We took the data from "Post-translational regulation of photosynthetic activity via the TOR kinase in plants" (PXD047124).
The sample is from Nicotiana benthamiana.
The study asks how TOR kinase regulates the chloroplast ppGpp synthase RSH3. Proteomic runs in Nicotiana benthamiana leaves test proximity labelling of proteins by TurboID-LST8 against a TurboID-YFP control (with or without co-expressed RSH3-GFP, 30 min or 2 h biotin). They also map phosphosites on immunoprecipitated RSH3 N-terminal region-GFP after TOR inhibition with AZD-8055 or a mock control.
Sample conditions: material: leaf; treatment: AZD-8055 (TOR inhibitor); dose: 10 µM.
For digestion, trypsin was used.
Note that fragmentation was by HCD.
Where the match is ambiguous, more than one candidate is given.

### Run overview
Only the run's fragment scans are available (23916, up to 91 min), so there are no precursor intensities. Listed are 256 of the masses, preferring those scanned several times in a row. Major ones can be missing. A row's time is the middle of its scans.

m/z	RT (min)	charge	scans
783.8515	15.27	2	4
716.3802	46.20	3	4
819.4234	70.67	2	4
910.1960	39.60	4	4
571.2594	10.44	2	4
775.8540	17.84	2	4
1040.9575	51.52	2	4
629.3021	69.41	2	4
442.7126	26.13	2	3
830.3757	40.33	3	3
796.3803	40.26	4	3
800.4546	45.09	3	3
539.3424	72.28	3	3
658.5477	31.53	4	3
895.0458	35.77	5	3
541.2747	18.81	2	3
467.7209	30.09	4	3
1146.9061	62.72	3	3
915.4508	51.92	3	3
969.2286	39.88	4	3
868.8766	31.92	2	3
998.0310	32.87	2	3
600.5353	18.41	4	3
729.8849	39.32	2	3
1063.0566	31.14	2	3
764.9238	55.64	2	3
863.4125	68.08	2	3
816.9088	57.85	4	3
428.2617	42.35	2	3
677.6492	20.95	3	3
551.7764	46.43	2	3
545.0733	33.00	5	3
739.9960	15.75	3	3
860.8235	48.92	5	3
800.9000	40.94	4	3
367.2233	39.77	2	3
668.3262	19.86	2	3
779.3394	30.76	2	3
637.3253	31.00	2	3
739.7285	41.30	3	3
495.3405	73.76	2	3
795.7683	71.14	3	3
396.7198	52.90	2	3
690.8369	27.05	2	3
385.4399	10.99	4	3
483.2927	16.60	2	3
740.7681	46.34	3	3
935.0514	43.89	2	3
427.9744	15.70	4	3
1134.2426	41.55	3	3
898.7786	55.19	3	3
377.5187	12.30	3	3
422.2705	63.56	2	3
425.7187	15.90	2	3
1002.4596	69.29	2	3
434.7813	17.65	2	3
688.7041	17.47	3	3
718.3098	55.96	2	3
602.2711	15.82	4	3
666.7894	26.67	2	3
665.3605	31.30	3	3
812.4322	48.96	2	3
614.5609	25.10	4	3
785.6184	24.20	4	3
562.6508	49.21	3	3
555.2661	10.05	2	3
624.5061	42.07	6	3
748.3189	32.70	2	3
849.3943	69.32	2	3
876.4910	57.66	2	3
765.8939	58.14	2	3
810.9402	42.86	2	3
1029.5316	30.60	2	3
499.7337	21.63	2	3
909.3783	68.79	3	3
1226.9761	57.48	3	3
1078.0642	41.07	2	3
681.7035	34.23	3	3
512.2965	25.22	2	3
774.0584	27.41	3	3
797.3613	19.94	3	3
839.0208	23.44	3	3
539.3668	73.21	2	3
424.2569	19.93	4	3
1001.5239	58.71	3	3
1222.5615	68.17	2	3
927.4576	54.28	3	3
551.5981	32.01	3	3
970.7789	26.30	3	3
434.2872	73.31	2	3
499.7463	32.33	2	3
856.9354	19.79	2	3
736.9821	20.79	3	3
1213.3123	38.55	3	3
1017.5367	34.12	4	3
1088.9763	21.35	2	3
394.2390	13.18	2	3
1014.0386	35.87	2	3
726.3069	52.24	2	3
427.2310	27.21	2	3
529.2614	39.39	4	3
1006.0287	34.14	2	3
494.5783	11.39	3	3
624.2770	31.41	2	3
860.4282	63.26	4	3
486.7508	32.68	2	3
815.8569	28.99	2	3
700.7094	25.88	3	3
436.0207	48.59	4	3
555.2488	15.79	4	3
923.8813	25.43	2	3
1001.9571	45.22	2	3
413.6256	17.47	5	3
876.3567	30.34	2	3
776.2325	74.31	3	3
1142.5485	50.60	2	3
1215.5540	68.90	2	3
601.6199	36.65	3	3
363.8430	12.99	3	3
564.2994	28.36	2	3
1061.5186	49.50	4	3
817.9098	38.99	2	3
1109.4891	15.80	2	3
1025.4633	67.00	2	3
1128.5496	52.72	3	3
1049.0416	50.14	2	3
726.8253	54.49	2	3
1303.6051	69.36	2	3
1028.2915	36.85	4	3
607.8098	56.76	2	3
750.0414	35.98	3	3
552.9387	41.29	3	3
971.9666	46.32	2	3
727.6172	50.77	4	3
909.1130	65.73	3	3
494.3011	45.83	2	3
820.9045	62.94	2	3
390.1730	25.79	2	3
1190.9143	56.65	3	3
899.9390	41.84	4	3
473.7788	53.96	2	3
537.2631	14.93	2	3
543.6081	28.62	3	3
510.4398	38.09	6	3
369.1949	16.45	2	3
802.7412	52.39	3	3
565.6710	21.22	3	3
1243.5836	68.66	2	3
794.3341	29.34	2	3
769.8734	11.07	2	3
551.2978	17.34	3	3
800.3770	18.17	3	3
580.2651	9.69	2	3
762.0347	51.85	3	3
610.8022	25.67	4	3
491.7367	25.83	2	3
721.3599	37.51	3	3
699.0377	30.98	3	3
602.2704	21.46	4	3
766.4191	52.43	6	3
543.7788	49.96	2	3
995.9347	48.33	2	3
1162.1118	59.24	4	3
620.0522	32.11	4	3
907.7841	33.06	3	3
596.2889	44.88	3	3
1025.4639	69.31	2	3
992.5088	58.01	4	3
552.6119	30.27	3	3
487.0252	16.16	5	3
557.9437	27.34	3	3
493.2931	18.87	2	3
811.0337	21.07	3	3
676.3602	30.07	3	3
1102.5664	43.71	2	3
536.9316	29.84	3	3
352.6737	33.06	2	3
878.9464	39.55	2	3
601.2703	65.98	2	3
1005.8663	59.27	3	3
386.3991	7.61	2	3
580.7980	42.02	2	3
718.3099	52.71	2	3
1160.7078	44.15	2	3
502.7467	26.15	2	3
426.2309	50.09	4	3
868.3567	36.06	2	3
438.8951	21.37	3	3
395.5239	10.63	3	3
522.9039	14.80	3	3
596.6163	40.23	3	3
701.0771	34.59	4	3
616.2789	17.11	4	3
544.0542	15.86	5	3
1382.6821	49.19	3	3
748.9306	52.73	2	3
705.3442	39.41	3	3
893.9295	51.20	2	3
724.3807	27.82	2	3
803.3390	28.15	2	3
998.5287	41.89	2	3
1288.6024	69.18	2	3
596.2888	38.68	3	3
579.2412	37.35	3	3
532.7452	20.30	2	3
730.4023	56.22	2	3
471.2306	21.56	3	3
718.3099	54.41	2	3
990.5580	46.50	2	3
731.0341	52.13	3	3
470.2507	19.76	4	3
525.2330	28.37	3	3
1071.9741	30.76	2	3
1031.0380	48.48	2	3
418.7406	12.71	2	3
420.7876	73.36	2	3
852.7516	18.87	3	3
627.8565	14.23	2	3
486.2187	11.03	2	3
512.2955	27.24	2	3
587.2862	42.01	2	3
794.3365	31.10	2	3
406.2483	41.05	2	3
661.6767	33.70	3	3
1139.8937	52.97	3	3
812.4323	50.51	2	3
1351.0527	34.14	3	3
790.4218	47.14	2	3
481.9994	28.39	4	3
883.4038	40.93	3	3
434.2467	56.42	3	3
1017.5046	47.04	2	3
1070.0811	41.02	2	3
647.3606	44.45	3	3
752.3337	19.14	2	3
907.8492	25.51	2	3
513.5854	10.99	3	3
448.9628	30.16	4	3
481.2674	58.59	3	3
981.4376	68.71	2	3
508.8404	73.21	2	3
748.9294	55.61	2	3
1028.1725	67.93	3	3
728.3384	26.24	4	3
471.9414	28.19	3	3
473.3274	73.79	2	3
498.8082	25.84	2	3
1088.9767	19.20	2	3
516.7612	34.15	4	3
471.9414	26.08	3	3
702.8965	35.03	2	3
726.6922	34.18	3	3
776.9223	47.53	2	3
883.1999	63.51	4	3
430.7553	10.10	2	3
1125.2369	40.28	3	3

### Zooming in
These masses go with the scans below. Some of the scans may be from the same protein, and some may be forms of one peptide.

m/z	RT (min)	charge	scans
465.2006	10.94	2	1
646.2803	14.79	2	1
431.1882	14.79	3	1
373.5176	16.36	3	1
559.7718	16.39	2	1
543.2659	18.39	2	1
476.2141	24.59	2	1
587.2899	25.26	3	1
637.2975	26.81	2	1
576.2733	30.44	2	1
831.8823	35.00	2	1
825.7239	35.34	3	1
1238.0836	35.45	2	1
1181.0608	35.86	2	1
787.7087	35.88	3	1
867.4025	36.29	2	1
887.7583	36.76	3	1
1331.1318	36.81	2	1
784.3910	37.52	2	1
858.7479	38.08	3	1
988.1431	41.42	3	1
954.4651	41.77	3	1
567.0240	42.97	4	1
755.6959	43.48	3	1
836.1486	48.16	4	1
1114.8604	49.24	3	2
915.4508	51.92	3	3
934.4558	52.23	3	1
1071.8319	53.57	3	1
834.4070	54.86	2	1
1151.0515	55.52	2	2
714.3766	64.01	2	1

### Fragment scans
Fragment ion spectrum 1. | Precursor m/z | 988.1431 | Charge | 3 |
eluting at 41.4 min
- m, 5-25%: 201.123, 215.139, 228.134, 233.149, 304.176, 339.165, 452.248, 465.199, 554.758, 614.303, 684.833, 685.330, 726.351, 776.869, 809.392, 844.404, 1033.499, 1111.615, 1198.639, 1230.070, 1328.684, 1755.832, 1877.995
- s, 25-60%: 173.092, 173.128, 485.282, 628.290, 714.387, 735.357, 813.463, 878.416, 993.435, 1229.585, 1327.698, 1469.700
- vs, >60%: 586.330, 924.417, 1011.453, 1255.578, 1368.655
Marked peaks: y2 at 233.149 | b2 at 304.176 | b7 at 809.392 | b8 at 924.417 | b9 at 1011.453 | b10²⁺ at 554.758 | b11 at 1255.578 | b11²⁺ at 628.290 | b12 at 1368.655 | b12²⁺ at 684.833 | b13 at 1469.700 | b13²⁺ at 735.357 | b16 at 1755.832 | b16²⁺ at 878.416 | b20²⁺ at 1033.499 | y2-H2O at 215.139 | b9-H2O at 993.435 | b13-H2O²⁺ at 726.351 | b14-H2O²⁺ at 776.869 | SL-CO internal at 173.128 | SL internal at 201.123 | b12²⁺ isotope at 685.330
Proposed peptide: FRPSSAYDSPFLTTNAGGPVYNNVSSLT (strong, 90%)
Protein: Catalase isozyme 1 (CAT-1, P49319, Nicotiana tabacum)

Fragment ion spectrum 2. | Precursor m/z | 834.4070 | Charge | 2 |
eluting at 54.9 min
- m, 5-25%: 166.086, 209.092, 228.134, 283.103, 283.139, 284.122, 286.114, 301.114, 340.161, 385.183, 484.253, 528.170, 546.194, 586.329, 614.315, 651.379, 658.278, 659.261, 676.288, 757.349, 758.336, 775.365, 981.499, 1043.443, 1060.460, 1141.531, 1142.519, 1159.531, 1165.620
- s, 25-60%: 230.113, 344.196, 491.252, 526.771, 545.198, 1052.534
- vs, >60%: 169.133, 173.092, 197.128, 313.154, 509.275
Marked peaks: y1 at 166.086 | y2 at 313.154 | y4 at 509.275 | b3 at 301.114 | b6 at 676.288 | b7 at 775.365 | b10 at 1060.460 | b11 at 1159.531 | b3-H2O at 283.103 | b5-H2O at 545.198 | b6-H2O at 658.278 | b6-NH3 at 659.261 | b7-H2O at 757.349 | b7-NH3 at 758.336 | b10-NH3 at 1043.443 | b11-H2O at 1141.531 | b11-NH3 at 1142.519 | VP-CO internal at 169.133 | VP internal at 197.128 | GNN internal at 286.114 | PVF internal at 344.196 | VGNN internal at 385.183
Proposed peptide: EGNFDLVGNNVPVFF (very strong, 99%)
Protein: Catalase isozyme 1 (CAT-1, P49319, Nicotiana tabacum)

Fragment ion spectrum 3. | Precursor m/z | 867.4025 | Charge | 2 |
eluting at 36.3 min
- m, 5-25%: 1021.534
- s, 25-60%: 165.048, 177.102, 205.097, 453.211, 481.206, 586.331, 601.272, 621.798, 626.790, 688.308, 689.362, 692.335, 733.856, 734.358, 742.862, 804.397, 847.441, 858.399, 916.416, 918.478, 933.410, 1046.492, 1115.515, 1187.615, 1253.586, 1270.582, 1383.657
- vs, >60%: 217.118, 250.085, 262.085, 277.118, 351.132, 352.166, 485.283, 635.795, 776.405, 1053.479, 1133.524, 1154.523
Marked peaks: y2 at 250.085 | y3 at 351.132 | y5 at 601.272 | y6 at 688.308 | y8 at 916.416 | y9 at 1053.479 | y10 at 1154.523 | y11 at 1253.586 | b2 at 205.097 | b3 at 352.166 | b4 at 481.206 | b8 at 933.410 | b9 at 1046.492 | b10 at 1133.524 | b11 at 1270.582 | b11²⁺ at 635.795 | b12 at 1383.657 | b12²⁺ at 692.335 | b13²⁺ at 742.862 | b10-H2O at 1115.515 | b11-H2O²⁺ at 626.790 | b13-H2O²⁺ at 733.856 | a2 at 177.102 | a4 at 453.211 | precursor-H2O²⁺ at 858.399 | TC[Carbamidomethyl] internal at 262.085 | FE internal at 277.118 | b13-H2O²⁺ isotope at 734.358
Proposed peptide: GFFEVTHDISHLTC[Carbamidomethyl]A (very strong, 99%)
Protein: Catalase isozyme 1 (CAT-1, P49319, Nicotiana tabacum)

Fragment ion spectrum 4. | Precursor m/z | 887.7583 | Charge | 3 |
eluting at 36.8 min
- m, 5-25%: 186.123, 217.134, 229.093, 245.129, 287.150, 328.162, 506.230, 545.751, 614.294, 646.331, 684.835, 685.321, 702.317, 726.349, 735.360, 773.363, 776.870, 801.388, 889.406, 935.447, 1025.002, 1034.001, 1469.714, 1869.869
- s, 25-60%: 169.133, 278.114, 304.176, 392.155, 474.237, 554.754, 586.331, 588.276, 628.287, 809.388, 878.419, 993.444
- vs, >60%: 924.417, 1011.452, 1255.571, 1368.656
Relative to scan 1, this peptide measures about 301.15 Da lighter. Shared peaks include scan 1's b10²⁺, b11, b11²⁺, b12, b12²⁺, b13, b13²⁺ and b16²⁺.
Marked peaks: b2 at 304.176 | b6 at 646.331 | b7 at 809.388 | b8 at 924.417 | b9 at 1011.452 | b9²⁺ at 506.230 | b10²⁺ at 554.754 | b11 at 1255.571 | b11²⁺ at 628.287 | b12 at 1368.656 | b12²⁺ at 684.835 | b13 at 1469.714 | b13²⁺ at 735.360 | b16²⁺ at 878.419 | b18 at 1869.869 | b18²⁺ at 935.447 | y9-NH3 at 889.406 | b2-NH3 at 287.150 | b9-H2O at 993.444 | b10-H2O²⁺ at 545.751 | b13-H2O²⁺ at 726.349 | b14-H2O²⁺ at 776.870 | b20-NH3²⁺ at 1025.002 | PF-CO internal at 217.134 | NN internal at 229.093 | PF internal at 245.129 | YN internal at 278.114 | NNV internal at 328.162 | YNN internal at 392.155 | PVYN internal at 474.237 | PVYNN internal at 588.276
Proposed peptide: FRPSSAYDSPFLTTNAGGPVYNNVS (strong, 90%)
Protein: Catalase isozyme 1 (CAT-1, P49319, Nicotiana tabacum)

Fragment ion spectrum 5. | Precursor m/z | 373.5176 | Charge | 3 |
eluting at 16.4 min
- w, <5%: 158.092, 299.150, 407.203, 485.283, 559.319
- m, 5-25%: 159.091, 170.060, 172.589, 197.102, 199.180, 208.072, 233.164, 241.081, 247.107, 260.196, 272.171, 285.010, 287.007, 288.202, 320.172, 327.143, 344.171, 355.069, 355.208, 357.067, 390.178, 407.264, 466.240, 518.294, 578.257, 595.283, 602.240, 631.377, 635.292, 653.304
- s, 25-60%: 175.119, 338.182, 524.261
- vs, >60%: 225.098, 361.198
Marked peaks: y1 at 175.119 | y2 at 361.198 | y3 at 524.261 | y4 at 653.304 | b2 at 225.098 | b3 at 338.182 | b4 at 466.240 | b5 at 595.283 | y1-NH3 at 158.092 | y2-NH3 at 344.171 | y2-NH3²⁺ at 172.589 | y4-H2O at 635.292 | b3-H2O at 320.172 | b5-NH3 at 578.257 | a2 at 197.102 | imm(W) at 159.091
Proposed peptide: SHIQEYWR (very strong, 99%)
Protein: a variant or close relative of Catalase isozyme 1 (CAT-1, P49319, Nicotiana tabacum)

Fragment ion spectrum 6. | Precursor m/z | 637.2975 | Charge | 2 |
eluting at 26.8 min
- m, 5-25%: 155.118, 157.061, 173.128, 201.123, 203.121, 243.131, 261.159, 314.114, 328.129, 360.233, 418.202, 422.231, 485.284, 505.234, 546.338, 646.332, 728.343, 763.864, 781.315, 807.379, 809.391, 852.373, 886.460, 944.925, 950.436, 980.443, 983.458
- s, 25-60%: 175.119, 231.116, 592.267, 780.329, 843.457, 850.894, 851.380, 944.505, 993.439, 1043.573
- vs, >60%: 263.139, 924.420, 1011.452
Against scan 4, the neutral mass is about 1387.67 Da lighter. The peaks in common include that scan's b6, b7, b8 and b9.
Marked peaks: y2 at 263.139 | b6 at 646.332 | b7 at 809.391 | b8 at 924.420 | b9 at 1011.452 | b9-H2O at 993.439 | a9 at 983.458
Proposed peptide: FRPSSAYDSPF (moderate, 80%)
Protein: Catalase isozyme 1 (CAT-1, P49319, Nicotiana tabacum), if the peptide is right

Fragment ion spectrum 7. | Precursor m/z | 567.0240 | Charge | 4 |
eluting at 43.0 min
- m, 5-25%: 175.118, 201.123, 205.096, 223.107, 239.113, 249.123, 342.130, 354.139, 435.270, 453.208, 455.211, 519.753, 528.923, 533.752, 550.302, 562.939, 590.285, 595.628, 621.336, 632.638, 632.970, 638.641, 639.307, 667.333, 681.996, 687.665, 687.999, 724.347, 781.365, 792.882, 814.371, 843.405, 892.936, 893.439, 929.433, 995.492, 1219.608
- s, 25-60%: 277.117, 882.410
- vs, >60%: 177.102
Relative to scan 3, the neutral mass is about 531.28 Da heavier. Shared peaks include scan 3's b2. Shifted by that mass: scan 3's y2 to 781.365 (y6 here), y3 to 882.410 (y7 here).
Marked peaks: y1 at 175.118 | y3 at 435.270 | y4 at 550.302 | y5 at 621.336 | y6 at 781.365 | y7 at 882.410 | y8 at 995.492 | y12²⁺ at 724.347 | y13²⁺ at 792.882 | y13³⁺ at 528.923 | y14²⁺ at 843.405 | y15²⁺ at 892.936 | y15³⁺ at 595.628 | y16³⁺ at 638.641 | y17³⁺ at 687.665 | b2 at 205.096 | a2 at 177.102 | VT internal at 201.123 | TH internal at 239.113 | FE-CO internal at 249.123 | FE internal at 277.117 | THD internal at 354.139 | VTHD internal at 453.208 | y17³⁺ isotope at 687.999 | y15²⁺ isotope at 893.439
Proposed peptide: GFFEVTHDISHLTC[Carbamidomethyl]ADFLR (very strong, 99%)
Protein: Catalase isozyme 1 (CAT-1, P49319, Nicotiana tabacum)

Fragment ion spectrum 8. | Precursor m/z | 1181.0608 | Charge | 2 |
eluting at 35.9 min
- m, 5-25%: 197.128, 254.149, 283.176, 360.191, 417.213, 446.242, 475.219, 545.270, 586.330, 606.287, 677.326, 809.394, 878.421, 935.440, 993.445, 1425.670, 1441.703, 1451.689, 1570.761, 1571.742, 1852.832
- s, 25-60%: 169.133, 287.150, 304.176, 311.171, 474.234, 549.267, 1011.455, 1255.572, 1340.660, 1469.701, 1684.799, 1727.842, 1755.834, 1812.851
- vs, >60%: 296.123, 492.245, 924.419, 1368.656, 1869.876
Against scan 4, this peptide measures about 300.15 Da lighter. Shared peaks include scan 4's b8, b9, b11, b12, b13, b16²⁺, b18 and b18²⁺.
Marked peaks: y2 at 296.123 | y4 at 492.245 | y5 at 549.267 | y6 at 606.287 | y7 at 677.326 | b2 at 304.176 | b7 at 809.394 | b8 at 924.419 | b9 at 1011.455 | b11 at 1255.572 | b12 at 1368.656 | b13 at 1469.701 | b14 at 1570.761 | b15 at 1684.799 | b16 at 1755.834 | b16²⁺ at 878.421 | b17 at 1812.851 | b18 at 1869.876 | b18²⁺ at 935.440 | y4-H2O at 474.234 | y4-NH3 at 475.219 | b2-NH3 at 287.150 | b13-H2O at 1451.689 | b18-NH3 at 1852.832 | a12 at 1340.660 | a13 at 1441.703 | a16 at 1727.842 | PV-CO internal at 169.133 | PV internal at 197.128 | GPV internal at 254.149 | GGPV internal at 311.171 | PVY internal at 360.191 | GPVY internal at 417.213
Proposed peptide: FRPSSAYDSPFLTTNAGGPVYN (very strong, 99%)
Protein: Catalase isozyme 1 (CAT-1, P49319, Nicotiana tabacum)

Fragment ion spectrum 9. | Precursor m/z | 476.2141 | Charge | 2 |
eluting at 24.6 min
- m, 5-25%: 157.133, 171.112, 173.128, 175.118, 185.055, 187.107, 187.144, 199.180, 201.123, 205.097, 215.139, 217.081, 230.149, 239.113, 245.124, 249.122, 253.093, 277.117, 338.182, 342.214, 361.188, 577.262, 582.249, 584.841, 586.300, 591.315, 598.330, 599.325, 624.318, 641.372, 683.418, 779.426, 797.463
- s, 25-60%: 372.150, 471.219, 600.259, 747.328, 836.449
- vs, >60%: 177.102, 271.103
Relative to scan 3, the neutral mass is about 782.38 Da lighter. Recurring here: scan 3's b2. Shifted by that mass: scan 3's y9 to 271.103 (y2 here), y10 to 372.150 (y3 here), y11 to 471.219 (y4 here).
Marked peaks: y2 at 271.103 | y3 at 372.150 | y4 at 471.219 | y5 at 600.259 | y6 at 747.328 | b2 at 205.097 | y2-H2O at 253.093 | y5-H2O at 582.249 | a2 at 177.102 | VT-CO internal at 173.128 | VT internal at 201.123 | TH internal at 239.113 | FE-CO internal at 249.122 | FE internal at 277.117 | VTH internal at 338.182
Proposed peptide: GFFEVTHD (very strong, 99%)
Protein: Catalase isozyme 1 (CAT-1, P49319, Nicotiana tabacum)

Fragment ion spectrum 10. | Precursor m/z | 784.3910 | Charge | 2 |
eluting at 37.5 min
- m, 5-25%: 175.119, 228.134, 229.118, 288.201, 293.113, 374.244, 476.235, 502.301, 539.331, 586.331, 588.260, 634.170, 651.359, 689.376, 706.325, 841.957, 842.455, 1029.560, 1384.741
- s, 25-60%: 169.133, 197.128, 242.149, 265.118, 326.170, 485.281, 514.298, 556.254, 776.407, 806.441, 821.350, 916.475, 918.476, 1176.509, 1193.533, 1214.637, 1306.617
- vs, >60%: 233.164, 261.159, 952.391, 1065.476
Marked peaks: y4 at 476.235 | y6 at 706.325 | y7 at 821.350 | y8 at 952.391 | y9 at 1065.476 | y10 at 1193.533 | y11 at 1306.617 | b2 at 261.159 | b3 at 374.244 | b4 at 502.301 | y10-NH3 at 1176.509 | a2 at 233.164 | IQ internal at 242.149
Proposed peptide: LFIQIMDTEDVDK via the M+1 peak (very strong, 99%)
Protein: Catalase isozyme 1 (CAT-1, P49319, Nicotiana tabacum)

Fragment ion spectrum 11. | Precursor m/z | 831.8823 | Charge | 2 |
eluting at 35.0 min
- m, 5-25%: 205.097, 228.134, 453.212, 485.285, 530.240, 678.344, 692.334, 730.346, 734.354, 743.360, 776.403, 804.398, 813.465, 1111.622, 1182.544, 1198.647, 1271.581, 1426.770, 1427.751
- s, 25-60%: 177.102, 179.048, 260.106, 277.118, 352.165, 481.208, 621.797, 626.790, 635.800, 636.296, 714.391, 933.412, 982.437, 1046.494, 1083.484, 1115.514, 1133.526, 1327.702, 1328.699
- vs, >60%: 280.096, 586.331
Compared with scan 3, this peptide measures about 71.04 Da lighter. The peaks in common include scan 3's b2, b3, b4, b8, b9, b10, b11²⁺ and b12²⁺. Shifted by that mass: that scan's y2 to 179.048 (y1 here), y3 to 280.096 (y2 here), y5 to 530.240 (y4 here), y9 to 982.437 (y8 here), y10 to 1083.484 (y9 here).
Marked peaks: y1 at 179.048 | y2 at 280.096 | y4 at 530.240 | y6 at 730.346 | y8 at 982.437 | y9 at 1083.484 | y10 at 1182.544 | b2 at 205.097 | b3 at 352.165 | b4 at 481.208 | b8 at 933.412 | b9 at 1046.494 | b10 at 1133.526 | b11²⁺ at 635.800 | b12²⁺ at 692.334 | b10-H2O at 1115.514 | b11-H2O²⁺ at 626.790 | a2 at 177.102 | a4 at 453.212 | FE internal at 277.118 | b11²⁺ isotope at 636.296
Proposed peptide: GFFEVTHDISHLTC[Carbamidomethyl] (very strong, 99%)
Protein: Catalase isozyme 1 (CAT-1, P49319, Nicotiana tabacum)

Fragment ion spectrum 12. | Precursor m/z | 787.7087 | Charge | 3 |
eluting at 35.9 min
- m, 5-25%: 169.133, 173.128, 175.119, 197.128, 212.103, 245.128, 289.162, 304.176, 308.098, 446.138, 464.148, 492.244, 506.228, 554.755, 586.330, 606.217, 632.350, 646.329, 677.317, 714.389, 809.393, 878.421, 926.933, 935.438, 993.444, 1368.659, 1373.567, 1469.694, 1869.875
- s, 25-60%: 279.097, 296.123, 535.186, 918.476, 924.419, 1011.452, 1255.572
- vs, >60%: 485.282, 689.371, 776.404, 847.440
Same neutral mass as scan 8, at another charge and at about the same time. Recurring here: scan 8's b12, b13, b16²⁺, b18, b18²⁺, y2, y4 and y7.
Marked peaks: y2 at 296.123 | y4 at 492.244 | y7 at 677.317 | b2 at 304.176 | b6 at 646.329 | b7 at 809.393 | b8 at 924.419 | b9 at 1011.452 | b9²⁺ at 506.228 | b10²⁺ at 554.755 | b11 at 1255.572 | b12 at 1368.659 | b13 at 1469.694 | b16²⁺ at 878.421 | b18 at 1869.875 | b18²⁺ at 935.438 | y2-NH3 at 279.097 | b9-H2O at 993.444 | b18-NH3²⁺ at 926.933 | GGP internal at 212.103
Proposed peptide: FRPSSAYDSPFLTTNAGGPVYN (very strong, 99%)
Protein: Catalase isozyme 1 (CAT-1, P49319, Nicotiana tabacum)

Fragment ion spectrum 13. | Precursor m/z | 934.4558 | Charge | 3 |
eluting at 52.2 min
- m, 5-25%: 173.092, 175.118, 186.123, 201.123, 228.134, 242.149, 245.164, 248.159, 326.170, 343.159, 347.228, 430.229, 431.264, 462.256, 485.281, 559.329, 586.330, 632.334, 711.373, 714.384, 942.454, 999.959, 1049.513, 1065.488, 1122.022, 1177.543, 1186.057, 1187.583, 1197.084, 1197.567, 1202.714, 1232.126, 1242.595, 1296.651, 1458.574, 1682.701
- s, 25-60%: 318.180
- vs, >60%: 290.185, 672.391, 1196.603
Marked peaks: y2 at 248.159 | y3 at 347.228 | y4 at 462.256 | y6 at 672.391 | y9 at 1049.513 | y16²⁺ at 942.454 | y17²⁺ at 999.959 | y19²⁺ at 1122.022 | y20²⁺ at 1186.057 | y21²⁺ at 1242.595 | b2 at 318.180 | b3 at 431.264 | b4 at 559.329 | b17²⁺ at 1065.488 | y20-NH3²⁺ at 1177.543 | a2 at 290.185 | VT internal at 201.123 | IQ internal at 242.149 | DPL internal at 326.170
Proposed peptide: [Carbamidomethyl]-LFIQIMDTEDVDKFDFDPLDVTK (moderate, 65%)
Protein: Catalase isozyme 1 (CAT-1, P49319, Nicotiana tabacum), if the peptide is right

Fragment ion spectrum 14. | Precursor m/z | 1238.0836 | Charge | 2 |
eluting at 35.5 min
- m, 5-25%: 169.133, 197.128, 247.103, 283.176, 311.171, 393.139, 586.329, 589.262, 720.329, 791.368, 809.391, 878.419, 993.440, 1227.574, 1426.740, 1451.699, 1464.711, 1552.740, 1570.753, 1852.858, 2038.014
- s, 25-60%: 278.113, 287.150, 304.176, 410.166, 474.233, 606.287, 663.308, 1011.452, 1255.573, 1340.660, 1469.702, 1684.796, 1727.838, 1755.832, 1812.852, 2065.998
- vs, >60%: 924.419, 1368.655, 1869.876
Compared with scan 8, the neutral mass is about 114.05 Da heavier. Recurring here: that scan's b12, b13, b14, b15, b16, b16²⁺, b17 and b18. Moved by the same mass: scan 8's y2 to 410.166 (y3 here), y4 to 606.287 (y5 here), y5 to 663.308 (y6 here), y6 to 720.329 (y7 here), y7 to 791.368 (y8 here).
Marked peaks: y2 at 247.103 | y3 at 410.166 | y5 at 606.287 | y6 at 663.308 | y7 at 720.329 | y8 at 791.368 | y14 at 1464.711 | b2 at 304.176 | b7 at 809.391 | b8 at 924.419 | b9 at 1011.452 | b11 at 1255.573 | b12 at 1368.655 | b13 at 1469.702 | b14 at 1570.753 | b15 at 1684.796 | b16 at 1755.832 | b16²⁺ at 878.419 | b17 at 1812.852 | b18 at 1869.876 | b20 at 2065.998 | y3-NH3 at 393.139 | y5-NH3 at 589.262 | b2-NH3 at 287.150 | b9-H2O at 993.440 | b13-H2O at 1451.699 | b14-H2O at 1552.740 | b18-NH3 at 1852.858 | a11 at 1227.574 | a12 at 1340.660 | a16 at 1727.838 | PV-CO internal at 169.133 | PV internal at 197.128 | YN internal at 278.113 | GGPV internal at 311.171 | PVYN internal at 474.233
Proposed peptide: FRPSSAYDSPFLTTNAGGPVYNN (very strong, 99%)
Protein: Catalase isozyme 1 (CAT-1, P49319, Nicotiana tabacum)

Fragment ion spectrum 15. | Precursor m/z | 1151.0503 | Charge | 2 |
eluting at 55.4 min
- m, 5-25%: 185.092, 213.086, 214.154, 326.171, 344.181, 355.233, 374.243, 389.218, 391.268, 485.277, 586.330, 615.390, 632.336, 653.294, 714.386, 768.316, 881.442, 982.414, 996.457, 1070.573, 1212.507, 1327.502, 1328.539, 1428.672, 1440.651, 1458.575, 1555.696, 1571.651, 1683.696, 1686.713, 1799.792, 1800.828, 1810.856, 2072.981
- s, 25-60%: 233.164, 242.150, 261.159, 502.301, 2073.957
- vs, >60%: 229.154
Marked peaks: y2 at 229.154 | y3 at 344.181 | y7 at 881.442 | y8 at 996.457 | y12 at 1440.651 | y14 at 1686.713 | y15 at 1799.792 | b2 at 261.159 | b3 at 374.243 | b4 at 502.301 | b5 at 615.390 | b15 at 1810.856 | y3-H2O at 326.171 | b4-NH3 at 485.277 | a2 at 233.164 | DP-CO internal at 185.092 | DP internal at 213.086 | IQ-CO internal at 214.154 | IQ internal at 242.150 | IQI internal at 355.233 | FIQ internal at 389.218
Proposed peptide: LFIQIMDTEDVDKFDFDPL (very strong, 99%)
Protein: Catalase isozyme 1 (CAT-1, P49319, Nicotiana tabacum)

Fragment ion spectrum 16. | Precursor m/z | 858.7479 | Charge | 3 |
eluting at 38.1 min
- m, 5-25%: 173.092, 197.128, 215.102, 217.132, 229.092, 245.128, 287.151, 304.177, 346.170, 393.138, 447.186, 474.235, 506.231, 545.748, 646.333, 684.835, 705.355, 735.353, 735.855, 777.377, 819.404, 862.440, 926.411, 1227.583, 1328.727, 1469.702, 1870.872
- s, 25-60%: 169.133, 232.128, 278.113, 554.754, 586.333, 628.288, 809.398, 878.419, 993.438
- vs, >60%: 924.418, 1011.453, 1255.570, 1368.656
Compared with scan 4, the neutral mass is about 87.03 Da lighter. Shared peaks include scan 4's b10²⁺, b11, b11²⁺, b12, b12²⁺, b13, b13²⁺ and b16²⁺.
Marked peaks: y2 at 232.128 | y3 at 346.170 | y6 at 705.355 | y8 at 819.404 | b2 at 304.177 | b6 at 646.333 | b7 at 809.398 | b8 at 924.418 | b9 at 1011.453 | b9²⁺ at 506.231 | b10²⁺ at 554.754 | b11 at 1255.570 | b11²⁺ at 628.288 | b12 at 1368.656 | b12²⁺ at 684.835 | b13 at 1469.702 | b13²⁺ at 735.353 | b16²⁺ at 878.419 | y2-NH3 at 215.102 | b2-NH3 at 287.151 | b9-H2O at 993.438 | b10-H2O²⁺ at 545.748 | b14-NH3²⁺ at 777.377 | a11 at 1227.583 | PV-CO internal at 169.133 | PV internal at 197.128 | PF-CO internal at 217.132 | NN internal at 229.092 | PF internal at 245.128 | YN internal at 278.113 | DSPF internal at 447.186 | PVYN internal at 474.235 | b13²⁺ isotope at 735.855
Proposed peptide: FRPSSAYDSPFLTTNAGGPVYNNV (very strong, 99%)
Protein: Catalase isozyme 1 (CAT-1, P49319, Nicotiana tabacum)

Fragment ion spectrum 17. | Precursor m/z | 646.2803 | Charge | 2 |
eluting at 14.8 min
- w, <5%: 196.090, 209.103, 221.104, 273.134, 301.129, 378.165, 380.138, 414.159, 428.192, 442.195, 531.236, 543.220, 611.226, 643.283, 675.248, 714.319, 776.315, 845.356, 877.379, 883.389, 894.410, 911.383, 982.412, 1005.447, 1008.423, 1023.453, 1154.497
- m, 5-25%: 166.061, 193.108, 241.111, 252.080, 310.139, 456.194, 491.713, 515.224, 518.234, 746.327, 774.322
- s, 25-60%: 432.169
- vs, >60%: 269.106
Marked peaks: y2 at 310.139 | y4 at 518.234 | y8 at 894.410 | y9 at 1023.453 | y10 at 1154.497 | b2 at 269.106 | b6 at 675.248 | b7 at 774.322 | b8 at 911.383 | b8²⁺ at 456.194 | b9 at 982.412 | b9²⁺ at 491.713 | y8-NH3 at 877.379 | y9-H2O at 1005.447 | b3-H2O at 380.138 | a2 at 241.111 | a7 at 746.327 | a8 at 883.389 | HA internal at 209.103
Proposed peptide: HMEGYGVHAYQ (very strong, 99%)
Protein: Catalase isozyme 1 (CAT-1, P49319, Nicotiana tabacum)

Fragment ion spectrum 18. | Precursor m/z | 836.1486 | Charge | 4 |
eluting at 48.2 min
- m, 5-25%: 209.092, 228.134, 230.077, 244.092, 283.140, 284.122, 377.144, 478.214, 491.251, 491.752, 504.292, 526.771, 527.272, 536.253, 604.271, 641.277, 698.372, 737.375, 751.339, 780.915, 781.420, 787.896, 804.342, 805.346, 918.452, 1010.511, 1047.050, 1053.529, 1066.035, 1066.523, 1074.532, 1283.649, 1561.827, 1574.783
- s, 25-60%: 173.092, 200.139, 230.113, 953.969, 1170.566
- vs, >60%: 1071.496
Marked peaks: y4 at 478.214 | y5 at 641.277 | y6 at 804.342 | y9 at 1071.496 | y9²⁺ at 536.253 | y10 at 1170.566 | y11 at 1283.649 | y14 at 1574.783 | y14²⁺ at 787.896 | y16²⁺ at 918.452 | y17²⁺ at 953.969 | y18²⁺ at 1010.511 | y19²⁺ at 1074.532 | b2 at 228.134 | b5 at 604.271 | b6 at 751.339 | y19-NH3²⁺ at 1066.035 | b7-NH3 at 805.346 | a2 at 200.139 | DN internal at 230.077 | EN internal at 244.092 | DNF internal at 377.144 | PGHIV internal at 504.292
Proposed peptide: NIDNFFAENEQLAFNPGHIVPGLYYSEDK (very strong, 99%)
Protein: Catalase isozyme 1 (CAT-1, P49319, Nicotiana tabacum)

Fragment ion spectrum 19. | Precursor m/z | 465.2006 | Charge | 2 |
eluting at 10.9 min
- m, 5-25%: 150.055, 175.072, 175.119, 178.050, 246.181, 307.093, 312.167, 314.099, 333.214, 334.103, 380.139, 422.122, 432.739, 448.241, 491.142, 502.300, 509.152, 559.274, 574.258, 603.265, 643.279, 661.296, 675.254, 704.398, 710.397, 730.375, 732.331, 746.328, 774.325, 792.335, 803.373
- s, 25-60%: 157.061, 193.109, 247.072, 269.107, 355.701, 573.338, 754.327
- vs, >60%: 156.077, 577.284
Relative to scan 17, this peptide measures about 362.16 Da lighter. Shared peaks include scan 17's b2, b6 and b7. Shifted by that mass: scan 17's y4 to 156.077 (y1 here), y9 to 661.296 (y6 here), y10 to 792.335 (y7 here).
Marked peaks: y1 at 156.077 | y3 at 312.167 | y6 at 661.296 | y7 at 792.335 | b2 at 269.107 | b6 at 675.254 | b7 at 774.325 | y6-H2O at 643.279 | b3-H2O at 380.139 | a7 at 746.328
Proposed peptide: HMEGYGVH (very strong, 99%)
Protein: Catalase isozyme 1 (CAT-1, P49319, Nicotiana tabacum)

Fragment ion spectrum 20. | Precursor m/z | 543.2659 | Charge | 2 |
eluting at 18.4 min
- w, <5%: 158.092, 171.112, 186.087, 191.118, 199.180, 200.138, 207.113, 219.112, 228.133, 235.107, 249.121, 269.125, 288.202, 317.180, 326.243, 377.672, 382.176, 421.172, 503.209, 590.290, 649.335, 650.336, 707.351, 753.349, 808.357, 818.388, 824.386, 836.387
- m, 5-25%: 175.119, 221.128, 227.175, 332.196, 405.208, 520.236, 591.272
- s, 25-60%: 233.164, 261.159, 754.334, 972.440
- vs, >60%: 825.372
Marked peaks: y1 at 175.119 | y3 at 405.208 | y4 at 520.236 | y5 at 591.272 | y6 at 754.334 | y6²⁺ at 377.672 | y7 at 825.372 | y8 at 972.440 | b2 at 261.159 | b3 at 332.196 | y1-NH3 at 158.092 | y4-NH3 at 503.209 | a2 at 233.164 | FA-CO internal at 191.118 | AY-CO internal at 207.113 | FA internal at 219.112 | AY internal at 235.107 | FAY internal at 382.176 | AYAD internal at 421.172
Proposed peptide: IFAYADTQ[Deamidated]R (very strong, 98%)
Protein: Catalase isozyme 1 (CAT-1, P49319, Nicotiana tabacum)

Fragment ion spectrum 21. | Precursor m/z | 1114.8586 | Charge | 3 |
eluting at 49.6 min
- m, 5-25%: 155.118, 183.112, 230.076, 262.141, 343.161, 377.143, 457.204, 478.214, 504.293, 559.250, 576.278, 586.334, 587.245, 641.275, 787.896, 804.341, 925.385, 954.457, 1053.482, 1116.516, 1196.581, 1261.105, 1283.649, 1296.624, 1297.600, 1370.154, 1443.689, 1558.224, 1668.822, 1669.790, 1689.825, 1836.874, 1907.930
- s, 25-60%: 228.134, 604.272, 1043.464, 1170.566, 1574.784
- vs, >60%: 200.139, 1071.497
Against scan 18, this peptide measures about 0.99 Da heavier. Shared peaks include scan 18's y4, y5, y6, y9, y10, y11, y14 and y14²⁺. Shifted by that mass, divided by the ion's charge: that scan's y17²⁺ to 954.457.
Marked peaks: y2 at 262.141 | y4 at 478.214 | y5 at 641.275 | y6 at 804.341 | y9 at 1071.497 | y10 at 1170.566 | y11 at 1283.649 | y14 at 1574.784 | y14²⁺ at 787.896 | y15 at 1689.825 | y16 at 1836.874 | y17 at 1907.930 | y17²⁺ at 954.457 | y21²⁺ at 1196.581 | y22²⁺ at 1261.105 | y23²⁺ at 1296.624 | y24²⁺ at 1370.154 | y25²⁺ at 1443.689 | y27²⁺ at 1558.224 | b2 at 228.134 | b3 at 343.161 | b4 at 457.204 | b5 at 604.272 | y9-H2O at 1053.482 | b5-NH3 at 587.245 | a2 at 200.139 | a5 at 576.278 | DN internal at 230.076 | DNF internal at 377.143 | PGHIV internal at 504.293
Proposed peptide: NIDNFFAENEQLAFN[Deamidated]PGHIVPGLYYSEDK (very strong, 98%)
Protein: Catalase isozyme 1 (CAT-1, P49319, Nicotiana tabacum)

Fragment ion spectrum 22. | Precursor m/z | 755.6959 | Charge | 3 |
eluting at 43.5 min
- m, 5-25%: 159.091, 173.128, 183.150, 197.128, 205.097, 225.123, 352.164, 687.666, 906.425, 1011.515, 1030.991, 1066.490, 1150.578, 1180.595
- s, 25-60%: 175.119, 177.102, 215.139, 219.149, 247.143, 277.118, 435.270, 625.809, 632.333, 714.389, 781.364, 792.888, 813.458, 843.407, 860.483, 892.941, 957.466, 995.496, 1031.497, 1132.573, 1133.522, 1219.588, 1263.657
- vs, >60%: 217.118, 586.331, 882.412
The same neutral mass as scan 7, at another charge. The peaks in common include scan 7's y3, y6, y7, y8, y13²⁺, y14²⁺, y15²⁺ and y17³⁺.
Marked peaks: y1 at 175.119 | y3 at 435.270 | y6 at 781.364 | y7 at 882.412 | y8 at 995.496 | y10 at 1219.588 | y13²⁺ at 792.888 | y14²⁺ at 843.407 | y15²⁺ at 892.941 | y16²⁺ at 957.466 | y17²⁺ at 1030.991 | y17³⁺ at 687.666 | b2 at 205.097 | b3 at 352.164 | b10 at 1133.522 | a2 at 177.102 | LT-H2O internal at 197.128 | LT internal at 215.139 | FE internal at 277.118 | y17²⁺ isotope at 1031.497
Proposed peptide: GFFEVTHDISHLTC[Carbamidomethyl]ADFLR (very strong, 99%)
Protein: Catalase isozyme 1 (CAT-1, P49319, Nicotiana tabacum)

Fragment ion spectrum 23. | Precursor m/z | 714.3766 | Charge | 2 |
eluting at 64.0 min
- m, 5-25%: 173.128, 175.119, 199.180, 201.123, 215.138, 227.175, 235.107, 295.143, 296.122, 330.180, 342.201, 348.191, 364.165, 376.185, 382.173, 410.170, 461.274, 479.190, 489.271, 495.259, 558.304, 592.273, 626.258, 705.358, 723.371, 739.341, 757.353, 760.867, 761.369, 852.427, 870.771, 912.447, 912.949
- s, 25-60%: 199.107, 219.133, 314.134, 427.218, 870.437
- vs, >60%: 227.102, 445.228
Marked peaks: y2 at 219.133 | y4 at 445.228 | b2 at 227.175 | b3 at 342.201 | b4 at 489.271 | b6 at 723.371 | b7 at 870.437 | y2-H2O at 201.123 | y4-H2O at 427.218 | b7-H2O at 852.427 | a2 at 199.180 | a4 at 461.274 | PE-CO internal at 199.107 | PE internal at 227.102 | FS internal at 235.107 | FF internal at 295.143 | PES-H2O internal at 296.122 | PES internal at 314.134 | SFL-H2O internal at 330.180 | SFL internal at 348.191 | FFS-H2O internal at 364.165 | LDF internal at 376.185 | FFS internal at 382.173 | DFF internal at 410.170 | FSFL internal at 495.259
Proposed peptide: ILDFFSFLPESL (very strong, 99%)
Protein: Catalase isozyme 1 (CAT-1, P49319, Nicotiana tabacum)

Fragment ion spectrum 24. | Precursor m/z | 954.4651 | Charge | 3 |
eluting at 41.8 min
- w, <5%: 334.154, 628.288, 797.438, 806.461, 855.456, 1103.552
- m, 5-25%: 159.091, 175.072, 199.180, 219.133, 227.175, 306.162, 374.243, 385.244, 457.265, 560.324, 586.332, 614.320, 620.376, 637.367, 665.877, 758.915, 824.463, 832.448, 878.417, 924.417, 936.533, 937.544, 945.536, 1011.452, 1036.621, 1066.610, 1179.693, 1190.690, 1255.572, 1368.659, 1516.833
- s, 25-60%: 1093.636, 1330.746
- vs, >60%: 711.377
Compared with scan 1, the neutral mass is about 101.03 Da lighter. Shared peaks include scan 1's b8, b9, b11, b11²⁺, b12 and b16²⁺.
Marked peaks: y2 at 219.133 | y3 at 306.162 | b8 at 924.417 | b9 at 1011.452 | b11 at 1255.572 | b11²⁺ at 628.288 | b12 at 1368.659 | b16²⁺ at 878.417
Proposed peptide: FRPSSAYDSPFLTTNAGGPVYNNVSSL (strong, 90%)
Protein: Catalase isozyme 1 (CAT-1, P49319, Nicotiana tabacum)

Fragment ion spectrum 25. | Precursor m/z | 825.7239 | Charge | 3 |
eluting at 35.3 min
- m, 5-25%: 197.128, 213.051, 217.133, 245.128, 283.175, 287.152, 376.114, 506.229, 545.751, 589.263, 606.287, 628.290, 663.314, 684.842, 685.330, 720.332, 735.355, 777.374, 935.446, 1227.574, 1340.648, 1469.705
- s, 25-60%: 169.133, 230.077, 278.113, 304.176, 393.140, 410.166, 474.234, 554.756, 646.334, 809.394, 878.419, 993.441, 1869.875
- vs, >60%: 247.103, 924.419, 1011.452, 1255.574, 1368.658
The same neutral mass as scan 14, at another charge and at about the same time. The peaks in common include that scan's b13, b16²⁺, b18, y2, y3, y5, y6 and y7.
Marked peaks: y2 at 247.103 | y3 at 410.166 | y5 at 606.287 | y6 at 663.314 | y7 at 720.332 | b2 at 304.176 | b6 at 646.334 | b7 at 809.394 | b8 at 924.419 | b9 at 1011.452 | b9²⁺ at 506.229 | b10²⁺ at 554.756 | b11 at 1255.574 | b11²⁺ at 628.290 | b12 at 1368.658 | b13 at 1469.705 | b13²⁺ at 735.355 | b16²⁺ at 878.419 | b18 at 1869.875 | b18²⁺ at 935.446 | y2-NH3 at 230.077 | y3-NH3 at 393.140 | y5-NH3 at 589.263 | b2-NH3 at 287.152 | b9-H2O at 993.441 | b10-H2O²⁺ at 545.751 | b14-NH3²⁺ at 777.374 | a11 at 1227.574 | PV-CO internal at 169.133 | PV internal at 197.128 | PF-CO internal at 217.133 | PF internal at 245.128 | YN internal at 278.113 | PVYN internal at 474.234
Proposed peptide: FRPSSAYDSPFLTTNAGGPVYNN (very strong, 99%)
Protein: Catalase isozyme 1 (CAT-1, P49319, Nicotiana tabacum)

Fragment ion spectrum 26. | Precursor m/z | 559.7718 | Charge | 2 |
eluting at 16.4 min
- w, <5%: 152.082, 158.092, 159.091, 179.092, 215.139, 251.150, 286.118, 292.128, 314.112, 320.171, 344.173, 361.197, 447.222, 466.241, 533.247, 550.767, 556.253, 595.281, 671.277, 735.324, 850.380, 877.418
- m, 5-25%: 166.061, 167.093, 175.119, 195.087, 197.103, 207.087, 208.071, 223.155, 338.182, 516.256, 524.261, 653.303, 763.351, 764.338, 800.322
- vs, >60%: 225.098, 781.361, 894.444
Same neutral mass as scan 5, at another charge and at about the same time. Shared peaks include that scan's b2, b3, b4, b5, y1, y2, y3 and y4.
Marked peaks: y1 at 175.119 | y2 at 361.197 | y3 at 524.261 | y4 at 653.303 | y5 at 781.361 | y6 at 894.444 | y7²⁺ at 516.256 | b2 at 225.098 | b3 at 338.182 | b4 at 466.241 | b5 at 595.281 | y1-NH3 at 158.092 | y2-NH3 at 344.173 | y5-H2O at 763.351 | y5-NH3 at 764.338 | y6-NH3 at 877.418 | b2-H2O at 207.087 | b3-H2O at 320.171 | a2 at 197.103 | precursor-H2O²⁺ at 550.767 | HI-CO internal at 223.155 | HI internal at 251.150 | imm(W) at 159.091
Proposed peptide: SHIQEYWR (very strong, 99%)
Protein: a variant or close relative of Catalase isozyme 1 (CAT-1, P49319, Nicotiana tabacum)

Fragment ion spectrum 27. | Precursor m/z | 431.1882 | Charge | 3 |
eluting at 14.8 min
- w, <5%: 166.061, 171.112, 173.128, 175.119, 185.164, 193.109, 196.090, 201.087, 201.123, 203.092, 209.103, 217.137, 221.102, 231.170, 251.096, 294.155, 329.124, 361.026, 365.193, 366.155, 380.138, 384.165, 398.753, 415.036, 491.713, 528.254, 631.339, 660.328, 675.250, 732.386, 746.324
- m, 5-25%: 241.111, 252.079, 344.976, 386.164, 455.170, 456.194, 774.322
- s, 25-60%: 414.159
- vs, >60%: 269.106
The same neutral mass as scan 17, at another charge and at about the same time. Shared peaks include scan 17's b2, b6, b7, b8²⁺ and b9²⁺.
Marked peaks: b2 at 269.106 | b4 at 455.170 | b6 at 675.250 | b7 at 774.322 | b8²⁺ at 456.194 | b9²⁺ at 491.713 | b2-H2O at 251.096 | b3-H2O at 380.138 | b6-H2O²⁺ at 329.124 | a2 at 241.111 | a7 at 746.324 | HA internal at 209.103 | GVH internal at 294.155 | GVHA internal at 365.193
Proposed peptide: HMEGYGVHAYQ (very strong, 98%)
Protein: Catalase isozyme 1 (CAT-1, P49319, Nicotiana tabacum)

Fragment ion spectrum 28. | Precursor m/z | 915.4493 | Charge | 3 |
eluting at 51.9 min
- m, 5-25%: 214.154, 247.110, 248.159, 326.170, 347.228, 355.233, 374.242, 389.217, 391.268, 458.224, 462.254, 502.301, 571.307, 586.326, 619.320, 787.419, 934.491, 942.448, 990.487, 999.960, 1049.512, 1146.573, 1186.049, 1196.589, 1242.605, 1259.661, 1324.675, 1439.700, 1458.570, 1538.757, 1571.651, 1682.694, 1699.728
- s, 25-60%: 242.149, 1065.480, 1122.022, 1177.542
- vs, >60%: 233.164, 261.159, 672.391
Relative to scan 15, the neutral mass is about 443.24 Da heavier. Shared peaks include that scan's b2, b3 and b4. Shifted by that mass: that scan's y2 to 672.391 (y6 here), y3 to 787.419 (y7 here), y7 to 1324.675 (y11 here), y8 to 1439.700 (y12 here).
Marked peaks: y2 at 248.159 | y3 at 347.228 | y4 at 462.254 | y6 at 672.391 | y7 at 787.419 | y8 at 934.491 | y9 at 1049.512 | y10 at 1196.589 | y11 at 1324.675 | y12 at 1439.700 | y13 at 1538.757 | y16²⁺ at 942.448 | y17²⁺ at 999.960 | y18²⁺ at 1065.480 | y19²⁺ at 1122.022 | y20²⁺ at 1186.049 | b2 at 261.159 | b3 at 374.242 | b4 at 502.301 | y20-NH3²⁺ at 1177.542 | a2 at 233.164 | IQ-CO internal at 214.154 | IQ internal at 242.149 | DPL internal at 326.170 | IQI internal at 355.233 | FIQ internal at 389.217 | DVDK internal at 458.224
Proposed peptide: LFIQIMDTEDVDKFDFDPLDVTK (very strong, 99%)
Protein: Catalase isozyme 1 (CAT-1, P49319, Nicotiana tabacum)

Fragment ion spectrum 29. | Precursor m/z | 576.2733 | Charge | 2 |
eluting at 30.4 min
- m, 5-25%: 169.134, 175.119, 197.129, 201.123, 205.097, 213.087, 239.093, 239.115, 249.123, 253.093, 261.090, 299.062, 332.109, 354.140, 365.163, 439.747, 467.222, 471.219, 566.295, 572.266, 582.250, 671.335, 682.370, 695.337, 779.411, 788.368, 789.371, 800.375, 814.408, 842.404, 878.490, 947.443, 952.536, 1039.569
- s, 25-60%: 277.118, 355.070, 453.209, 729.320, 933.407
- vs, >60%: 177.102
Compared with scan 9, this peptide measures about 200.12 Da heavier. The peaks in common include scan 9's b2. Shifted by that mass: that scan's y2 to 471.219 (y4 here), y3 to 572.266 (y5 here), y4 to 671.335 (y6 here), y5 to 800.375 (y7 here), y6 to 947.443 (y8 here).
Marked peaks: y4 at 471.219 | y5 at 572.266 | y6 at 671.335 | y7 at 800.375 | y8 at 947.443 | b2 at 205.097 | b8 at 933.407 | y2-H2O at 201.123 | y4-H2O at 453.209 | a2 at 177.102 | THD internal at 354.140 | EVTH internal at 467.222
Proposed peptide: GFFEVTHDIS (very strong, 99%)
Protein: Catalase isozyme 1 (CAT-1, P49319, Nicotiana tabacum)

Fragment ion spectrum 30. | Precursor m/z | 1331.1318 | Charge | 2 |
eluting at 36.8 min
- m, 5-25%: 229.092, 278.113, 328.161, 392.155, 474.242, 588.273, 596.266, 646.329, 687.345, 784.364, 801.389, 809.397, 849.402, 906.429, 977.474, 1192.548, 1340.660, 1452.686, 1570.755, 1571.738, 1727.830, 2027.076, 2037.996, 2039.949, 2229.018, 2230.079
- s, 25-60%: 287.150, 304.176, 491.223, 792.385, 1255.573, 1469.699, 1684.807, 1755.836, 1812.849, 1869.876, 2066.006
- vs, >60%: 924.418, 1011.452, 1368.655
The same neutral mass as scan 4, in a different charge state and at about the same time. Shared peaks include that scan's b6, b7, b8, b9, b11, b12, b13 and b18.
Marked peaks: y5 at 596.266 | y7 at 792.385 | y8 at 849.402 | y9 at 906.429 | y10 at 977.474 | y12 at 1192.548 | b2 at 304.176 | b6 at 646.329 | b7 at 809.397 | b8 at 924.418 | b9 at 1011.452 | b11 at 1255.573 | b12 at 1368.655 | b13 at 1469.699 | b14 at 1570.755 | b15 at 1684.807 | b16 at 1755.836 | b17 at 1812.849 | b18 at 1869.876 | b20 at 2066.006 | b2-NH3 at 287.150 | b13-NH3 at 1452.686 | a12 at 1340.660 | a16 at 1727.830 | a20 at 2037.996 | NN internal at 229.092 | YN internal at 278.113 | NNV internal at 328.161 | YNN internal at 392.155 | VYNN internal at 491.223 | PVYNN internal at 588.273 | PVYNNV internal at 687.345
Proposed peptide: FRPSSAYDSPFLTTNAGGPVYNNVS (very strong, 99%)
Protein: Catalase isozyme 1 (CAT-1, P49319, Nicotiana tabacum)

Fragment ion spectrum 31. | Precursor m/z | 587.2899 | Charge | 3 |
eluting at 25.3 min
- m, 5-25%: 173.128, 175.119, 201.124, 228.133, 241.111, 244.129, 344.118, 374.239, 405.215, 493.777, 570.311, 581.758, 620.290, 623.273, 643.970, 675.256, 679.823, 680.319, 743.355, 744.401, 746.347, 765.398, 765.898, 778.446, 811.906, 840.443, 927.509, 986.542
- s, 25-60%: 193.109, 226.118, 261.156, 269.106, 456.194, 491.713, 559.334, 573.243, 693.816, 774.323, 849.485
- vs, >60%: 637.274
Relative to scan 17, the neutral mass is about 468.30 Da heavier. Recurring here: scan 17's b2, b6, b7, b8²⁺ and b9²⁺. Shifted by that mass: that scan's y2 to 778.446 (y6 here), y4 to 986.542 (y8 here).
Marked peaks: y2 at 261.156 | y3 at 374.239 | y6 at 778.446 | y7 at 849.485 | y8 at 986.542 | y8²⁺ at 493.777 | y14²⁺ at 811.906 | b2 at 269.106 | b6 at 675.256 | b7 at 774.323 | b8²⁺ at 456.194 | b9²⁺ at 491.713 | b10²⁺ at 573.243 | b11²⁺ at 637.274 | b12²⁺ at 693.816 | y2-NH3 at 244.129 | a2 at 241.111 | IN internal at 228.133 | YQL internal at 405.215
Proposed peptide: HMEGYGVHAYQLINK (very strong, 99%)
Protein: Catalase isozyme 1 (CAT-1, P49319, Nicotiana tabacum)

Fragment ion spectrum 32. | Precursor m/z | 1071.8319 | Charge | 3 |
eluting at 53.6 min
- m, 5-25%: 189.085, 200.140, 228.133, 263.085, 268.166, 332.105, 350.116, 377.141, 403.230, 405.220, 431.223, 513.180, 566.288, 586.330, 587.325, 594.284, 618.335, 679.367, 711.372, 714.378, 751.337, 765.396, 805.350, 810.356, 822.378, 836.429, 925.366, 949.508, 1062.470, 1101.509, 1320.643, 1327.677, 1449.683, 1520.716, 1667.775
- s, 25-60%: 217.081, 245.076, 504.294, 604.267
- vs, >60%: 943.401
Relative to scan 18, the neutral mass is about 128.09 Da lighter. Recurring here: scan 18's b2, b5 and b6. Moved by the same mass: that scan's y4 to 350.116 (y3 here), y5 to 513.180 (y4 here), y9 to 943.401 (y8 here).
Marked peaks: y2 at 263.085 | y3 at 350.116 | y4 at 513.180 | y8 at 943.401 | b2 at 228.133 | b5 at 604.267 | b6 at 751.337 | b7 at 822.378 | y2-H2O at 245.076 | y3-H2O at 332.105 | b7-NH3 at 805.350 | a2 at 200.140 | SE-CO internal at 189.085 | SE internal at 217.081 | PGL internal at 268.166 | DNF internal at 377.141 | PGHI internal at 405.220 | PGLY internal at 431.223 | PGHIV internal at 504.294 | PGLYY internal at 594.284
Proposed peptide: NIDNFFAENEQLAFNPGHIVPGLYYSED (strong, 90%)
Protein: Catalase isozyme 1 (CAT-1, P49319, Nicotiana tabacum)

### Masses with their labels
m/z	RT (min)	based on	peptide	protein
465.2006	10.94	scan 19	HMEGYGVH	CAT-1
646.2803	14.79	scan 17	HMEGYGVHAYQ	CAT-1
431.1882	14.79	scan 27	HMEGYGVHAYQ	CAT-1
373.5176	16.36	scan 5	SHIQEYWR	a variant or close relative of CAT-1
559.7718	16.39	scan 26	SHIQEYWR	a variant or close relative of CAT-1
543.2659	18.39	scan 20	IFAYADTQ[Deamidated]R	CAT-1
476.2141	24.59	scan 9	GFFEVTHD	CAT-1
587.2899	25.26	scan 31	HMEGYGVHAYQLINK	CAT-1
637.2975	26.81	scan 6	FRPSSAYDSPF (uncertain)	CAT-1, if the peptide is right
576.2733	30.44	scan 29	GFFEVTHDIS	CAT-1
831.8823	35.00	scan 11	GFFEVTHDISHLTC[Carbamidomethyl]	CAT-1
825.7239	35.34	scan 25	FRPSSAYDSPFLTTNAGGPVYNN	CAT-1
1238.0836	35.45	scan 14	FRPSSAYDSPFLTTNAGGPVYNN	CAT-1
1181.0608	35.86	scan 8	FRPSSAYDSPFLTTNAGGPVYN	CAT-1
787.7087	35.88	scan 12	FRPSSAYDSPFLTTNAGGPVYN	CAT-1
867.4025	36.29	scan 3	GFFEVTHDISHLTC[Carbamidomethyl]A	CAT-1
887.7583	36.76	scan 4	FRPSSAYDSPFLTTNAGGPVYNNVS	CAT-1
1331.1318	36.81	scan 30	FRPSSAYDSPFLTTNAGGPVYNNVS	CAT-1
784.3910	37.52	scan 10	LFIQIMDTEDVDK via the M+1 peak	CAT-1
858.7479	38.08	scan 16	FRPSSAYDSPFLTTNAGGPVYNNV	CAT-1
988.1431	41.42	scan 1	FRPSSAYDSPFLTTNAGGPVYNNVSSLT	CAT-1
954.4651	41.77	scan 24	FRPSSAYDSPFLTTNAGGPVYNNVSSL	CAT-1
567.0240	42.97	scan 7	GFFEVTHDISHLTC[Carbamidomethyl]ADFLR	CAT-1
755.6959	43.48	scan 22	GFFEVTHDISHLTC[Carbamidomethyl]ADFLR	CAT-1
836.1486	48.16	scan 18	NIDNFFAENEQLAFNPGHIVPGLYYSEDK	CAT-1
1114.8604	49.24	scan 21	NIDNFFAENEQLAFN[Deamidated]PGHIVPGLYYSEDK	CAT-1
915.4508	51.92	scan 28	LFIQIMDTEDVDKFDFDPLDVTK	CAT-1
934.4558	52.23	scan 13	[Carbamidomethyl]-LFIQIMDTEDVDKFDFDPLDVTK (uncertain)	CAT-1, if the peptide is right
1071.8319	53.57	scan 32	NIDNFFAENEQLAFNPGHIVPGLYYSED	CAT-1
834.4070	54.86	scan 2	EGNFDLVGNNVPVFF	CAT-1
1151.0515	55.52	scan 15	LFIQIMDTEDVDKFDFDPL	CAT-1
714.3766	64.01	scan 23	ILDFFSFLPESL	CAT-1

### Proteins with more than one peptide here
- Scans 1, 2, 3, 4, 5, 7, 8, 9, 10, 11, 12, 14, 15, 16, 17, 18, 19, 20, 21, 22, 23, 24, 25, 26, 27, 28, 29, 30, 31 and 32: 23 peptides of Catalase isozyme 1 (CAT-1, P49319, Nicotiana tabacum) or of its close relatives. Scans 6 and 13 may belong here too.